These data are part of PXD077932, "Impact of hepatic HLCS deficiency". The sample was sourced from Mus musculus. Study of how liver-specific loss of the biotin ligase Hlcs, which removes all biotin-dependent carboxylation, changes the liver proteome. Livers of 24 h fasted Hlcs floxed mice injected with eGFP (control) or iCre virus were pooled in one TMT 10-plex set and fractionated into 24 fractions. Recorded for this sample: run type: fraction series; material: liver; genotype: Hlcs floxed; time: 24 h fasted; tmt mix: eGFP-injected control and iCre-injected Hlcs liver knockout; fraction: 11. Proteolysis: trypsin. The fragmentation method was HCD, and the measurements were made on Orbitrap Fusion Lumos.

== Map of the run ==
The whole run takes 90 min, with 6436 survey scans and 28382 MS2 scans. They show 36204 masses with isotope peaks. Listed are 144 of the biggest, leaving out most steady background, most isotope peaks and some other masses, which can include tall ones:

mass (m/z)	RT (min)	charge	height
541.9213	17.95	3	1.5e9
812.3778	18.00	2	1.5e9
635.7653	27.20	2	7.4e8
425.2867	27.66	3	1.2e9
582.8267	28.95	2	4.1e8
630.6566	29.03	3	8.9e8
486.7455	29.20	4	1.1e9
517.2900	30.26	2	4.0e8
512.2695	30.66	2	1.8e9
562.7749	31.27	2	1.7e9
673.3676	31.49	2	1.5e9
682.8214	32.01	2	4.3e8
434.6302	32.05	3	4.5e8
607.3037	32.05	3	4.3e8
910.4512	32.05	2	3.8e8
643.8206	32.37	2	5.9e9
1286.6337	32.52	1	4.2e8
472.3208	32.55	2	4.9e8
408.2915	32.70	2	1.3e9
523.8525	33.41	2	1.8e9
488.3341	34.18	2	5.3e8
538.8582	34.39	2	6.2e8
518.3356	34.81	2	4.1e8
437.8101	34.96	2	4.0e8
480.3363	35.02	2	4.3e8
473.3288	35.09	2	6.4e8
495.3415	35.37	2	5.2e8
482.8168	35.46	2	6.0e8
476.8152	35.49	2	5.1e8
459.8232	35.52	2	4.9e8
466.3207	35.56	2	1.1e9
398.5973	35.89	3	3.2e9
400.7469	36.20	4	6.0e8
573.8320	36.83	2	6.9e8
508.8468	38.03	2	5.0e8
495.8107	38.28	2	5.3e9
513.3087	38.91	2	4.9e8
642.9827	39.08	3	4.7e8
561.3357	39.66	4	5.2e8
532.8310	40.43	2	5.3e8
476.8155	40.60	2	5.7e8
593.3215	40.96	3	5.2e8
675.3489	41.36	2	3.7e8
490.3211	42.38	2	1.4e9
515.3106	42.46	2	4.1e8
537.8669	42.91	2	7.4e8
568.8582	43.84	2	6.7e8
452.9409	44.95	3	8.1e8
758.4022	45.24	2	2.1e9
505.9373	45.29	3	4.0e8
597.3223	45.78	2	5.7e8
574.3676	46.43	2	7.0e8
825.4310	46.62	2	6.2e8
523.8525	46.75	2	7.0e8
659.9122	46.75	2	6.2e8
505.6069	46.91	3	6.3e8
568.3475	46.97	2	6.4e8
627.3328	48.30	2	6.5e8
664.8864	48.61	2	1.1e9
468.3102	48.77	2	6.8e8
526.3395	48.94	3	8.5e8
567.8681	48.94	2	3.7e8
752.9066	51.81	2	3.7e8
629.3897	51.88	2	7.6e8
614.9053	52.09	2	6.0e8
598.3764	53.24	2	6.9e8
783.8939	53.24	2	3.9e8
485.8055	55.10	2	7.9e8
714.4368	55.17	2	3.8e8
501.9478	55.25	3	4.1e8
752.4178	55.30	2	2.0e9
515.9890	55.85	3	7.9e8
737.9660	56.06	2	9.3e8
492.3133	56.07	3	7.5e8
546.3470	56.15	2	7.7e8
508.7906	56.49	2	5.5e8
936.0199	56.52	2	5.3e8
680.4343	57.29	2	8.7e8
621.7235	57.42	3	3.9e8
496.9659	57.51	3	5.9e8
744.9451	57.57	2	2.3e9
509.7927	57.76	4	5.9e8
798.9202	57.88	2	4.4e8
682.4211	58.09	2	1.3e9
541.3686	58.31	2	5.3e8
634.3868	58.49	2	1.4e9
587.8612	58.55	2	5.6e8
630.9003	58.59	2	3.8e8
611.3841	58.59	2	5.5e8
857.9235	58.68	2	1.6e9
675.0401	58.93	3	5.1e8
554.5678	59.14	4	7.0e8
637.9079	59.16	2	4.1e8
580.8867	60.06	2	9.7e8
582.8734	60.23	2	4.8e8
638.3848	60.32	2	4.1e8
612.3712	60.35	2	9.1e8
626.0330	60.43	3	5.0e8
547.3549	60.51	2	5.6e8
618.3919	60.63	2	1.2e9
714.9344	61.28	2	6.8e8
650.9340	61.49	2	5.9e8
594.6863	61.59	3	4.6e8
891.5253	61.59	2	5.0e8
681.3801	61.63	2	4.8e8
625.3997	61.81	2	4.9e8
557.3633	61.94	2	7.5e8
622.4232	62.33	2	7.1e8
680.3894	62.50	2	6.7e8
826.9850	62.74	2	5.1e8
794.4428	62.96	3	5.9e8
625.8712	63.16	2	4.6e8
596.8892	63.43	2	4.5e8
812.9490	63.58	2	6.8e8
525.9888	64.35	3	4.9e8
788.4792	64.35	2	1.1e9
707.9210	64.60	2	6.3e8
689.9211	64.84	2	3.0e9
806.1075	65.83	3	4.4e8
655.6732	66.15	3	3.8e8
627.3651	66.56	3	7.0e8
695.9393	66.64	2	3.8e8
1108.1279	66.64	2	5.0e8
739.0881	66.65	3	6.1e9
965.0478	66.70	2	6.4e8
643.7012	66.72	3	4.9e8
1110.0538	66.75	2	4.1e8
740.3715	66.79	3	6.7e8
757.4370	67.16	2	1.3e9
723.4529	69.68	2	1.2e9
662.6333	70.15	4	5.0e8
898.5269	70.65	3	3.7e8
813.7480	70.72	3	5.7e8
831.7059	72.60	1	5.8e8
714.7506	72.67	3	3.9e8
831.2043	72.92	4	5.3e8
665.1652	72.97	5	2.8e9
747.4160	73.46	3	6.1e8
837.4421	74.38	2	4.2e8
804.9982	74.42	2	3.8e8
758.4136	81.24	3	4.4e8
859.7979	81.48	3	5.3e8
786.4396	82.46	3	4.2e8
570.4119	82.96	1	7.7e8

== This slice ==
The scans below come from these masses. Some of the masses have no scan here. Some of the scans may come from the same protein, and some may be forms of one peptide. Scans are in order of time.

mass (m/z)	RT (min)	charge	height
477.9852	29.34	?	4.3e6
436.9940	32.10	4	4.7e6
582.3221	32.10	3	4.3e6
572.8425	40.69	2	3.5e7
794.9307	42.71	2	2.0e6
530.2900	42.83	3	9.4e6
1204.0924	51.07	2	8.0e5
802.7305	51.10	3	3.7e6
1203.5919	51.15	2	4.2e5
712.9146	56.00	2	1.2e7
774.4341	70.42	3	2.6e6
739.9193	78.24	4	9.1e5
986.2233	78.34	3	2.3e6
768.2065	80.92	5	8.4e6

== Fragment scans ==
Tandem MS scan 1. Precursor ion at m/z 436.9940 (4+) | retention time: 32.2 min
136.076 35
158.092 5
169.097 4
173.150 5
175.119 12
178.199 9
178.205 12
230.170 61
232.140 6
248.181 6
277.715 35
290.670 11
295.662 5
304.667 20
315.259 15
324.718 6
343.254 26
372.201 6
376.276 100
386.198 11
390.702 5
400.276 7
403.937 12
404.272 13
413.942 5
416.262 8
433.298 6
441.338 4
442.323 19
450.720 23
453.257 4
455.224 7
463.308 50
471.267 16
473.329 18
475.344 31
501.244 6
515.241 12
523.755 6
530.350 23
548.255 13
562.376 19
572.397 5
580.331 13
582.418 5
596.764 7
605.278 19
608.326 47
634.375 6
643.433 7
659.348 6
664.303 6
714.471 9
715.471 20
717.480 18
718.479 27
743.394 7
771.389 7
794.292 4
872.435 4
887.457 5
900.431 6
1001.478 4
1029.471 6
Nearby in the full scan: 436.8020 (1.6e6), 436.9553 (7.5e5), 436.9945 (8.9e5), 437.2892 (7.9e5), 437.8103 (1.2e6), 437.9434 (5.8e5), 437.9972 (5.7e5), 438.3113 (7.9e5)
Potential peptides: {"RNISHYEEQLVK[TMT6plex]": "secure, 99%"}
Protein: cAMP-dependent protein kinase type II-alpha regulatory subunit (Prkar2a, P12367)
Fragment ions:
y1: 376.276
y2: 475.344
b4: 471.267
b5: 608.326
b5++: 304.667
b6: 771.389
b6++: 386.198
b7: 900.431
b7++: 450.720
b8: 1029.471
b8++: 515.241
b4-H2O: 453.257
b5-H2O++: 295.662
a5: 580.331
a6: 743.394
a7: 872.435
a8: 1001.478
int(ISHY): 501.244
immonium Y: 136.076
cleaved tag: 230.170

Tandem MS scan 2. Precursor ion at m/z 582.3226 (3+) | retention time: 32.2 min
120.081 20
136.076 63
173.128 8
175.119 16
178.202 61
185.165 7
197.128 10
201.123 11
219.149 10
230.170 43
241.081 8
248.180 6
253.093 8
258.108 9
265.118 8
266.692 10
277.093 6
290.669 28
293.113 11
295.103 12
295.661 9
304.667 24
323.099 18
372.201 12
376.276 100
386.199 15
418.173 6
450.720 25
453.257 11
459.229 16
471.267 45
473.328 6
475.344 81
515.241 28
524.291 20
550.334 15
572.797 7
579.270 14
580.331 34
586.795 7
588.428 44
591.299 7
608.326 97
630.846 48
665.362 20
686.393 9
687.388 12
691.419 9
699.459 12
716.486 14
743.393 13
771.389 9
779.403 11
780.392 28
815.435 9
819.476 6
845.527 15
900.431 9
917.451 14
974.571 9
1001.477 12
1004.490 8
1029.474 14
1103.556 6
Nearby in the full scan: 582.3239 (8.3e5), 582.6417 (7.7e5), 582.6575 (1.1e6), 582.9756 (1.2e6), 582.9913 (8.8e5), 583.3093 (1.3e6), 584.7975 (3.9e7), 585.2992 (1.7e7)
Same neutral mass as scan 1, at another charge and at about the same time. Shared peaks include scan 1's b6, b6++, b7, b7++, b8, b8++, y1 and y2.
Potential peptides: {"RNISHYEEQLVK[TMT6plex]": "secure, 99%"}
Protein: cAMP-dependent protein kinase type II-alpha regulatory subunit (Prkar2a, P12367)
Fragment ions:
y1: 376.276
y2: 475.344
y3: 588.428
y4: 716.486
y5: 845.527
y6: 974.571
b4: 471.267
b5: 608.326
b5++: 304.667
b6: 771.389
b6++: 386.199
b7: 900.431
b7++: 450.720
b8: 1029.474
b8++: 515.241
b9++: 579.270
y4-NH3: 699.459
b4-H2O: 453.257
b5-NH3: 591.299
b5-H2O++: 295.661
a5: 580.331
a6: 743.393
a8: 1001.477
int(IS-CO): 173.128
int(IS): 201.123
int(EQ): 258.108
int(YE-CO): 265.118
int(YE): 293.113
immonium Y: 136.076
cleaved tag: 230.170

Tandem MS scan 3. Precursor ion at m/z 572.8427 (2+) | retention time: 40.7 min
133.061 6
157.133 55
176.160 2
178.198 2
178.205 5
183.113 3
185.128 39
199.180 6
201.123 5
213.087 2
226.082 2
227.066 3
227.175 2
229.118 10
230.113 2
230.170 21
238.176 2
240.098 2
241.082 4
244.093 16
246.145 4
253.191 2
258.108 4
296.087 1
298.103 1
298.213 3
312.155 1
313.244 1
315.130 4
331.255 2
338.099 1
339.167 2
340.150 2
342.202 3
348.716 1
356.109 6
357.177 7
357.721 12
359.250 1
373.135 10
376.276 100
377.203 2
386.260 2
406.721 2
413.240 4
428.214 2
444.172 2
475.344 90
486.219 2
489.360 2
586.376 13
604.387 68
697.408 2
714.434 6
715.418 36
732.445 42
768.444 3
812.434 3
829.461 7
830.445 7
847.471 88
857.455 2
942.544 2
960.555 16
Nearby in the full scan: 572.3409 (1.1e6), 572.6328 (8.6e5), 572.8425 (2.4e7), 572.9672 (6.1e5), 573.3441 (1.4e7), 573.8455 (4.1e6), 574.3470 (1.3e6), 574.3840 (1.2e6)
Potential peptides: {"ALIDQEVK[TMT6plex]": "secure, 99%"}
Protein: Acyl-protein thioesterase 1 (Lypla1, P97823)
Fragment ions:
y1: 376.276
y2: 475.344
y3: 604.387
y4: 732.445
y5: 847.471
y6: 960.555
b2: 185.128
b3: 298.213
b4: 413.240
y1-NH3: 359.250
y3-H2O: 586.376
y4-H2O: 714.434
y4-NH3: 715.418
y4-H2O++: 357.721
y5-H2O: 829.461
y5-NH3: 830.445
y6-H2O: 942.544
a2: 157.133
int(LI-CO): 199.180
int(ID-CO): 201.123
int(LI): 227.175
int(ID): 229.118
int(QE-CO): 230.113
int(QE-H2O): 240.098
int(DQ): 244.093
int(QE): 258.108
int(LID): 342.202
int(IDQ): 357.177
int(DQE): 373.135
int(IDQE): 486.219
cleaved tag: 230.170

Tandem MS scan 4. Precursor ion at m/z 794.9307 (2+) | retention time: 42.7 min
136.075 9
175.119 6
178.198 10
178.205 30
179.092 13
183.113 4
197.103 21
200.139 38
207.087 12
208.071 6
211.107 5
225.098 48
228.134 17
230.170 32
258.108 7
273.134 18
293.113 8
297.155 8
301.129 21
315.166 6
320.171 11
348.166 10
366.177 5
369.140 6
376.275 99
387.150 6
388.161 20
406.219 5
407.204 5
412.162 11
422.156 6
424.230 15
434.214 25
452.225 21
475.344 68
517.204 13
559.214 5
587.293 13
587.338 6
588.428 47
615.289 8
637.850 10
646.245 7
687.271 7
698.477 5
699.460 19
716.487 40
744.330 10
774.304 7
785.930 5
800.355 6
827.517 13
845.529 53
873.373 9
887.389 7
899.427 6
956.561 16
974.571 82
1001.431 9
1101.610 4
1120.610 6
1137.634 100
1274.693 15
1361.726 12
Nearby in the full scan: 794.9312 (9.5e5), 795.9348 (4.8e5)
Compared with scan 2, this peptide measures about 156.10 Da lighter. Recurring here: that scan's y1, y2, y3, y4, y5 and y6. Shifted by that mass: that scan's b4 to 315.166 (b3 here), b5 to 452.225 (b4 here), b6 to 615.289 (b5 here), b7 to 744.330 (b6 here), b8 to 873.373 (b7 here).
Potential peptides: {"NISHYEEQLVK[TMT6plex]": "secure, 99%"}
Protein: cAMP-dependent protein kinase type II-alpha regulatory subunit (Prkar2a, P12367)
Fragment ions:
y1: 376.275
y2: 475.344
y3: 588.428
y4: 716.487
y5: 845.529
y6: 974.571
y7: 1137.634
y8: 1274.693
y8++: 637.850
y9: 1361.726
b2: 228.134
b3: 315.166
b4: 452.225
b5: 615.289
b6: 744.330
b7: 873.373
b8: 1001.431
y4-H2O: 698.477
y4-NH3: 699.460
y5-H2O: 827.517
y6-H2O: 956.561
y7-NH3: 1120.610
b2-NH3: 211.107
b3-H2O: 297.155
b4-H2O: 434.214
a2: 200.139
a4: 424.230
a5: 587.293
parent-H2O++: 785.930
int(SH-CO): 197.103
int(SH-H2O): 207.087
int(SH): 225.098
int(EQ): 258.108
int(HY-CO): 273.134
int(YE): 293.113
int(HY): 301.129
int(EEQ-H2O): 369.140
int(EEQ): 387.150
int(SHY): 388.161
int(YEE): 422.156
int(SHYE): 517.204
int(HYEE): 559.214
immonium Y: 136.075
cleaved tag: 230.170

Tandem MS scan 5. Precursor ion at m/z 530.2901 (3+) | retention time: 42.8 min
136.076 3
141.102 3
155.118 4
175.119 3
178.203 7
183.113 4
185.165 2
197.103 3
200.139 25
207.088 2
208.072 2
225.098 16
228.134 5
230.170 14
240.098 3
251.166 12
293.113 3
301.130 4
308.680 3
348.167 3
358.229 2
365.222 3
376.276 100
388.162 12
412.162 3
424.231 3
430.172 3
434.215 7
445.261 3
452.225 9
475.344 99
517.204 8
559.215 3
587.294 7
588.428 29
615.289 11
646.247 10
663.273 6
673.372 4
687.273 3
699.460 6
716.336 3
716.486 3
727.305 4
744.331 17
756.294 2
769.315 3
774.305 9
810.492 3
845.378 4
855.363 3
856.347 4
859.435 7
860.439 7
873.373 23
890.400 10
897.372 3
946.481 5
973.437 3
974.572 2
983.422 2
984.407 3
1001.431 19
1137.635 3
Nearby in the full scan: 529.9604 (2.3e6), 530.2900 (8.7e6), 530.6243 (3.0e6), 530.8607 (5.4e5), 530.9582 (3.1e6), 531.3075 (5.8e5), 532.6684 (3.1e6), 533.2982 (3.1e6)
The same neutral mass as scan 4, in a different charge state and at about the same time. The peaks in common include that scan's b7, b8, y1, y2, y3, y4, y6 and y7.
Potential peptides: {"NISHYEEQLVK[TMT6plex]": "secure, 99%"}
Protein: cAMP-dependent protein kinase type II-alpha regulatory subunit (Prkar2a, P12367)
Fragment ions:
y1: 376.276
y2: 475.344
y3: 588.428
y4: 716.486
y6: 974.572
y7: 1137.635
b2: 228.134
b4: 452.225
b5: 615.289
b6: 744.331
b7: 873.373
b8: 1001.431
y4-NH3: 699.460
b4-H2O: 434.215
b6-NH3: 727.305
b7-H2O: 855.363
b7-NH3: 856.347
b8-H2O: 983.422
b8-NH3: 984.407
a2: 200.139
a4: 424.231
a5: 587.294
a6: 716.336
a7: 845.378
a8: 973.437
int(SH-CO): 197.103
int(SH-H2O): 207.088
int(SH): 225.098
int(YE): 293.113
int(HY): 301.130
int(SHY): 388.162
int(HYE-H2O): 412.162
int(HYE): 430.172
int(SHYE): 517.204
int(HYEE): 559.215
immonium Y: 136.076
cleaved tag: 230.170

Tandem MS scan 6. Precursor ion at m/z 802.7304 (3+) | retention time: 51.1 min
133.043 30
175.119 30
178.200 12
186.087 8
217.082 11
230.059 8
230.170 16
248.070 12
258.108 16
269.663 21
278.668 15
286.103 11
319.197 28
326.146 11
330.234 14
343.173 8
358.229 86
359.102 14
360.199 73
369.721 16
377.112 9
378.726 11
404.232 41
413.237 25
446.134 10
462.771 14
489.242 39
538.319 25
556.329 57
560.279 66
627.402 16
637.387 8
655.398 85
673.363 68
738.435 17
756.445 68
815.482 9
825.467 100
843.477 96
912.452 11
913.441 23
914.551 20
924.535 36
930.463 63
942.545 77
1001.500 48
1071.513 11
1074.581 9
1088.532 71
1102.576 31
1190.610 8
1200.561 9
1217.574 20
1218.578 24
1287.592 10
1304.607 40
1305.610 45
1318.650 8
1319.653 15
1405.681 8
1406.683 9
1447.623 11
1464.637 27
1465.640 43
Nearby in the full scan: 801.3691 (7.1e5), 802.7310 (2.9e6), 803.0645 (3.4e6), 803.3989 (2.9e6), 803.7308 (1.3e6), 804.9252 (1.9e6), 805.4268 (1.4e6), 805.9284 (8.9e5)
Potential peptides: {"[TMT6plex]-QPTVTSVC[Carbamidomethyl]SESAQELAEGQR": "secure, 99%"}
Protein: PDZ and LIM domain protein 5 (Pdlim5, Q8CI51)
Fragment ions:
y1: 175.119
y3: 360.199
y4: 489.242
y5: 560.279
y6: 673.363
y8: 930.463
y9: 1001.500
y10: 1088.532
y11: 1217.574
y12: 1304.607
y13: 1464.637
b1: 358.229
b3: 556.329
b4: 655.398
b5: 756.445
b6: 843.477
b7: 942.545
b8: 1102.576
b10: 1318.650
b11: 1405.681
y3-NH3: 343.173
y8-H2O: 912.452
y8-NH3: 913.441
y10-NH3: 1071.513
y12-NH3: 1287.592
y13-NH3: 1447.623
b3-H2O: 538.319
b4-H2O: 637.387
b5-H2O: 738.435
b6-H2O: 825.467
b7-H2O: 924.535
a1: 330.234
a4: 627.402
a6: 815.482
a7: 914.551
a8: 1074.581
int(GQ): 186.087
int(SE): 217.082
int(C[Carbamidomethyl]S-H2O): 230.059
int(C[Carbamidomethyl]S): 248.070
int(QE): 258.108
int(C[Carbamidomethyl]SE-H2O): 359.102
int(C[Carbamidomethyl]SE): 377.112
immonium C(cam): 133.043
cleaved tag: 230.170
y11 isotope: 1218.578
y12 isotope: 1305.610
b11 isotope: 1406.683
y13 isotope: 1465.640

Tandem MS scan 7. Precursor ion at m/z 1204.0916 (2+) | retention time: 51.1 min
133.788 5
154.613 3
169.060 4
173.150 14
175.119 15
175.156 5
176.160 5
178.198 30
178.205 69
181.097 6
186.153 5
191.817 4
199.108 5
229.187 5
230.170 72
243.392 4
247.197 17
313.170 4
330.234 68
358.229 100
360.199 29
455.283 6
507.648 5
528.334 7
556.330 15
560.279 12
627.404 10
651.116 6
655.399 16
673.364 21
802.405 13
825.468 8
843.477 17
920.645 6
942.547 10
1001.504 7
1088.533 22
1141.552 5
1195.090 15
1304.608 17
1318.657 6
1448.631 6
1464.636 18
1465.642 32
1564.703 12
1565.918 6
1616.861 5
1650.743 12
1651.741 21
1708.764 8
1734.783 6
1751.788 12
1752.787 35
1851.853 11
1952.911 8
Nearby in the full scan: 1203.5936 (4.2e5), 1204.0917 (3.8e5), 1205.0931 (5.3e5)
Potential peptides: {"[TMT6plex]-QPTVTSVC[Carbamidomethyl]SESAQELAEGQR at M+1": "secure, 99%"}
Protein: PDZ and LIM domain protein 5 (Pdlim5, Q8CI51)
Fragment ions:
y1: 175.119
y3: 360.199
y5: 560.279
y6: 673.364
y7: 802.405
y9: 1001.504
y10: 1088.533
y12: 1304.608
y13: 1464.636
y15: 1650.743
y16: 1751.788
b1: 358.229
b2: 455.283
b3: 556.330
b4: 655.399
b6: 843.477
b7: 942.547
b10: 1318.657
b6-H2O: 825.468
a1: 330.234
a3: 528.334
a4: 627.404
parent-NH3++: 1195.090
int(PT-H2O): 181.097
int(PT): 199.108
cleaved tag: 230.170
y13 isotope: 1465.642
y15 isotope: 1651.741
y16 isotope: 1752.787

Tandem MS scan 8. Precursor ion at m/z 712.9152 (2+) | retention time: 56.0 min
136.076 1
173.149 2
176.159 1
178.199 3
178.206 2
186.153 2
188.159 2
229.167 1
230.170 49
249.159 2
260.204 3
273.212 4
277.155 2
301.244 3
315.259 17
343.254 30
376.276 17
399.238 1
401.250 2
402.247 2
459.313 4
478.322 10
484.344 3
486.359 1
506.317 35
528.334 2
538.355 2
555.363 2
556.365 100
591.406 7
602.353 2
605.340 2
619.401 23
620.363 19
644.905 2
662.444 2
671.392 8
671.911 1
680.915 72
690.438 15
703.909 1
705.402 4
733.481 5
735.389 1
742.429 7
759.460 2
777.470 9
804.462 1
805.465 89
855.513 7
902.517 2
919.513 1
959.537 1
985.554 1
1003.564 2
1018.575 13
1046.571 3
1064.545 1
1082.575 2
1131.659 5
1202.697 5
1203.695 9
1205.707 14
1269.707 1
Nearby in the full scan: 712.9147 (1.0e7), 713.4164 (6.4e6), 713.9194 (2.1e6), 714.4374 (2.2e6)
Potential peptides: {"[TMT6plex]-LYLADPM[Oxidation]K[TMT6plex]": "secure, 99%"}
Protein: Signal recognition particle 9 kDa protein (Srp9, P49962)
Fragment ions:
y1: 376.276
y3: 620.363
y4: 735.389
y6: 919.513
y7: 1082.575
b1: 343.254
b2: 506.317
b3: 619.401
b4: 690.438
b5: 805.465
b6: 902.517
y2-CH4SO: 459.313
y3-CH4SO: 556.365
y3-H2O: 602.353
y4-CH4SO: 671.392
y5-CH4SO: 742.429
y6-CH4SO: 855.513
y7-CH4SO: 1018.575
b7-CH4SO: 985.554
a1: 315.259
a2: 478.322
a3: 591.406
a4: 662.444
a5: 777.470
parent-CH4SO++: 680.915
parent-H2O++: 703.909
int(YL-CO): 249.159
int(YL): 277.155
immonium Y: 136.076
cleaved tag: 230.170

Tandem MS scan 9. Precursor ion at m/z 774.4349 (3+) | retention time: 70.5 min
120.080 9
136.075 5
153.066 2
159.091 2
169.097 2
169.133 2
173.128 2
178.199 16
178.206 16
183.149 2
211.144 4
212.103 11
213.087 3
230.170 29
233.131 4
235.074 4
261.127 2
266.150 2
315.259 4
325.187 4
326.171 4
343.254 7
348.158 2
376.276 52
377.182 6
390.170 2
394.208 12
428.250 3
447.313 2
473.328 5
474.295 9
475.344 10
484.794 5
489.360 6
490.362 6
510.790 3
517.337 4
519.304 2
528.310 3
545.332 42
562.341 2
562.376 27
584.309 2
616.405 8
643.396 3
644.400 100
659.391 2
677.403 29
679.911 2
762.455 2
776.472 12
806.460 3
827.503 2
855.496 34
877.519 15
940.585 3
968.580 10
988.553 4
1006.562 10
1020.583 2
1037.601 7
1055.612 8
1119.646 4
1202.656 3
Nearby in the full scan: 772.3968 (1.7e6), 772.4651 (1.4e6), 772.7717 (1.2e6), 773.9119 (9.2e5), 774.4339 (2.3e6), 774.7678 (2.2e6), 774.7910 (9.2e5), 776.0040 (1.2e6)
Potential peptides: {"[TMT6plex]-LMAVPNLSM[Oxidation]LETVDSVK[TMT6plex]": "secure, 99%"}
Protein: Pyridoxal phosphate homeostasis protein (Plpbp, Q9Z2Y8)
Fragment ions:
y1: 376.276
y2: 475.344
y3: 562.376
y4: 677.403
y5: 776.472
y6: 877.519
y7: 1006.562
y8: 1119.646
b1: 343.254
b2: 474.295
b3: 545.332
b4: 644.400
b6: 855.496
b7: 968.580
b8: 1055.612
b9: 1202.656
y4-H2O: 659.391
y7-H2O: 988.553
b8-H2O: 1037.601
a1: 315.259
a3: 517.337
a4: 616.405
a6: 827.503
a7: 940.585
int(PN): 212.103
int(M[Oxidation]L-CO): 233.131
int(SM[Oxidation]): 235.074
int(M[Oxidation]L): 261.127
int(PNL): 325.187
int(LSM[Oxidation]): 348.158
int(M[Oxidation]LE): 390.170
cleaved tag: 230.170

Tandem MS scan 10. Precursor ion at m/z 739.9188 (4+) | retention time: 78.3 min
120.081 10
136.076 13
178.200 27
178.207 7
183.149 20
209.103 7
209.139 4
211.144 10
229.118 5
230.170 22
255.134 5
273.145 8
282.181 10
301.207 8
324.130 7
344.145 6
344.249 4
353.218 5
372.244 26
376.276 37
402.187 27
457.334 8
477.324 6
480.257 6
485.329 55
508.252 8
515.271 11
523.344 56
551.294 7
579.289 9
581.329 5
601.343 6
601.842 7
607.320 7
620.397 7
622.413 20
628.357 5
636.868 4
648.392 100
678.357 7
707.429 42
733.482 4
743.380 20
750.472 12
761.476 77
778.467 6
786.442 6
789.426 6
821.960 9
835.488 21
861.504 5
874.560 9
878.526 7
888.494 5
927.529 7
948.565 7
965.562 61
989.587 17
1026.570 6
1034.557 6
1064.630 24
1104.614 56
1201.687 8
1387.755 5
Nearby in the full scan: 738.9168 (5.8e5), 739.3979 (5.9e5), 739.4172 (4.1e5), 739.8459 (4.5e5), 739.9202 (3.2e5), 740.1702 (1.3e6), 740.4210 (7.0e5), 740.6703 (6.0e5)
Potential peptides: {"[TMT6plex]-AAIYLLDDPLAALDAHVSQQVFK[TMT6plex]": "secure, 99%"}
Protein: ATP-binding cassette sub-family C member 6 (Abcc6, Q9R1S7)
Fragment ions:
y1: 376.276
y2: 523.344
y3: 622.413
y4: 750.472
y5: 878.526
y6: 965.562
y7: 1064.630
y8++: 601.343
y9++: 636.868
y10: 1387.755
y12++: 786.442
y13++: 821.960
b1: 301.207
b2: 372.244
b3: 485.329
b4: 648.392
b5: 761.476
b6: 874.560
b7: 989.587
b8: 1104.614
y5-NH3: 861.504
y9-NH3++: 628.357
a2: 344.249
a3: 457.334
a4: 620.397
a5: 733.482
int(PL-CO): 183.149
int(AH): 209.103
int(PL): 211.144
int(LD): 229.118
int(PLA): 282.181
int(DAH): 324.130
int(LDD): 344.145
int(PLAA): 353.218
int(PLAALD): 581.329
immonium F: 120.081
immonium Y: 136.076
cleaved tag: 230.170
y8++ isotope: 601.842

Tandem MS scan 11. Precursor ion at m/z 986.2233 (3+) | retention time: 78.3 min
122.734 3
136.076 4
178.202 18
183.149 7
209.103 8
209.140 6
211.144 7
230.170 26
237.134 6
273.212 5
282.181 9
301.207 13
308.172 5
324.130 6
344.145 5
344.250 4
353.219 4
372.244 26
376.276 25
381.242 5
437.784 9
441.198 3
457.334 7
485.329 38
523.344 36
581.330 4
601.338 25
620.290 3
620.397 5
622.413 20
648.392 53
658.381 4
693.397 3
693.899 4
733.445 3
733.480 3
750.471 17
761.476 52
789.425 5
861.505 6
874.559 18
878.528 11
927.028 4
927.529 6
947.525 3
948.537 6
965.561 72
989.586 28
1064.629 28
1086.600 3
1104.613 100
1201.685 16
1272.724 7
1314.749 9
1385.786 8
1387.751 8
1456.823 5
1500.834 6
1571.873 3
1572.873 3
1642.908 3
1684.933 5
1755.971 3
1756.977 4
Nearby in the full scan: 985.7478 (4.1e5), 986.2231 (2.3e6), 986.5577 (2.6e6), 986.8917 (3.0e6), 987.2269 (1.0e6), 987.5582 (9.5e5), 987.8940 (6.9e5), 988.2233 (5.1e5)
Same neutral mass as scan 10, at another charge and at about the same time. The peaks in common include scan 10's y1, y2, y3, y4, y5, y6, y7 and y10.
Potential peptides: {"[TMT6plex]-AAIYLLDDPLAALDAHVSQQVFK[TMT6plex]": "secure, 99%"}
Protein: ATP-binding cassette sub-family C member 6 (Abcc6, Q9R1S7)
Fragment ions:
y1: 376.276
y2: 523.344
y3: 622.413
y4: 750.471
y5: 878.528
y6: 965.561
y7: 1064.629
y9: 1272.724
y10: 1387.751
y11: 1500.834
y12: 1571.873
y13: 1642.908
y15++: 927.028
b1: 301.207
b2: 372.244
b3: 485.329
b4: 648.392
b5: 761.476
b6: 874.559
b7: 989.586
b8: 1104.613
b10: 1314.749
b11: 1385.786
b12: 1456.823
b14: 1684.933
b15: 1755.971
y4-NH3: 733.445
y5-NH3: 861.505
y6-NH3: 948.537
b8-H2O: 1086.600
a1: 273.212
a2: 344.250
a3: 457.334
a4: 620.397
a5: 733.480
int(PL-CO): 183.149
int(AH): 209.103
int(HV-CO): 209.140
int(PL): 211.144
int(HV): 237.134
int(PLA): 282.181
int(AHV): 308.172
int(DAH): 324.130
int(LDD): 344.145
int(PLAA): 353.219
int(LDDP): 441.198
int(PLAALD): 581.330
immonium Y: 136.076
cleaved tag: 230.170
y15++ isotope: 927.529
y12 isotope: 1572.873
b15 isotope: 1756.977

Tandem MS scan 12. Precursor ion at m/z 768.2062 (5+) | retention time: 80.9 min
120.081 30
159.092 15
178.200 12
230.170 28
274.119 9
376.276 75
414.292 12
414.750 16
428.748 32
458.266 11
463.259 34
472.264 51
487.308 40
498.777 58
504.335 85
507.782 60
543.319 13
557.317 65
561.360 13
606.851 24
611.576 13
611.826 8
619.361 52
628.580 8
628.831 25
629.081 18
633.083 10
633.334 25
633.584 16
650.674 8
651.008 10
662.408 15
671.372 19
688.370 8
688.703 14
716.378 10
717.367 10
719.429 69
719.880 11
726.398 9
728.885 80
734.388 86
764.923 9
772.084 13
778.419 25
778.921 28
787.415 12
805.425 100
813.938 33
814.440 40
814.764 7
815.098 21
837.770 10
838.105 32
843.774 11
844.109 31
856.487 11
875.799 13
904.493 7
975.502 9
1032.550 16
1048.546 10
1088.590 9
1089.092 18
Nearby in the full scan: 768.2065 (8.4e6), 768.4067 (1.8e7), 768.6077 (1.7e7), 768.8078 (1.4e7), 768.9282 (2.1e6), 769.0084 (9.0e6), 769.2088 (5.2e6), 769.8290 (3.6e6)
Potential peptides: {"[TMT6plex]-AIFTGHSAVVEDVAWHLLHESLFGSVADDQK[TMT6plex]": "secure, 99%"}
Protein: Histone-binding protein RBBP7 (Rbbp7, Q60973)
Fragment ions:
y1: 376.276
y2: 504.335
y3: 619.361
y4: 734.388
y5: 805.425
y6: 904.493
y8: 1048.546
b2: 414.292
b3: 561.360
b4: 662.408
b5: 719.429
b6: 856.487
b6++: 428.748
b7++: 472.264
b8++: 507.782
b9++: 557.317
b10++: 606.851
b11++: 671.372
b12++: 728.885
b13++: 778.419
b14++: 813.938
b16++: 975.502
b16+++: 650.674
b17+++: 688.370
b18++: 1088.590
b20+++: 814.764
b21+++: 843.774
y2-NH3: 487.308
y4-H2O: 716.378
y4-NH3: 717.367
y5-H2O: 787.415
b7-H2O++: 463.259
b8-H2O++: 498.777
b12-H2O++: 719.880
immonium F: 120.081
immonium W: 159.092
cleaved tag: 230.170
b16+++ isotope: 651.008
b17+++ isotope: 688.703
b13++ isotope: 778.921
b14++ isotope: 814.440
b20+++ isotope: 815.098
b21+++ isotope: 844.109
b18++ isotope: 1089.092

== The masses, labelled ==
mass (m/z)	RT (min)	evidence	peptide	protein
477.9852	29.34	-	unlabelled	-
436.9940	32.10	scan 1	RNISHYEEQLVK[TMT6plex]	Prkar2a
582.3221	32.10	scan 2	RNISHYEEQLVK[TMT6plex]	Prkar2a
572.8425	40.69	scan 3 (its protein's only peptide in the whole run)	ALIDQEVK[TMT6plex]	Lypla1 (rests on one peptide)
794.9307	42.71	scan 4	NISHYEEQLVK[TMT6plex]	Prkar2a
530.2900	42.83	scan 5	NISHYEEQLVK[TMT6plex]	Prkar2a
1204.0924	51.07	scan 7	[TMT6plex]-QPTVTSVC[Carbamidomethyl]SESAQELAEGQR at M+1	Pdlim5
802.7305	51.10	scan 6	[TMT6plex]-QPTVTSVC[Carbamidomethyl]SESAQELAEGQR	Pdlim5
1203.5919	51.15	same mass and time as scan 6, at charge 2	[TMT6plex]-QPTVTSVC[Carbamidomethyl]SESAQELAEGQR	Pdlim5
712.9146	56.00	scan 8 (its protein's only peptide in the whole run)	[TMT6plex]-LYLADPM[Oxidation]K[TMT6plex]	Srp9 (rests on one peptide)
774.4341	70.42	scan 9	[TMT6plex]-LMAVPNLSM[Oxidation]LETVDSVK[TMT6plex]	Plpbp
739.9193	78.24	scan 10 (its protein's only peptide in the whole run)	[TMT6plex]-AAIYLLDDPLAALDAHVSQQVFK[TMT6plex]	Abcc6 (rests on one peptide)
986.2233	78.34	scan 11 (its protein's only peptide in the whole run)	[TMT6plex]-AAIYLLDDPLAALDAHVSQQVFK[TMT6plex]	Abcc6 (rests on one peptide)
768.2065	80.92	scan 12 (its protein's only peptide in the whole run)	[TMT6plex]-AIFTGHSAVVEDVAWHLLHESLFGSVADDQK[TMT6plex]	Rbbp7 (rests on one peptide)

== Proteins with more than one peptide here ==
- Scans 1, 2, 4 and 5: 2 peptides of cAMP-dependent protein kinase type II-alpha regulatory subunit (Prkar2a, P12367). These scans cover residues 377-388 of its 401 residues.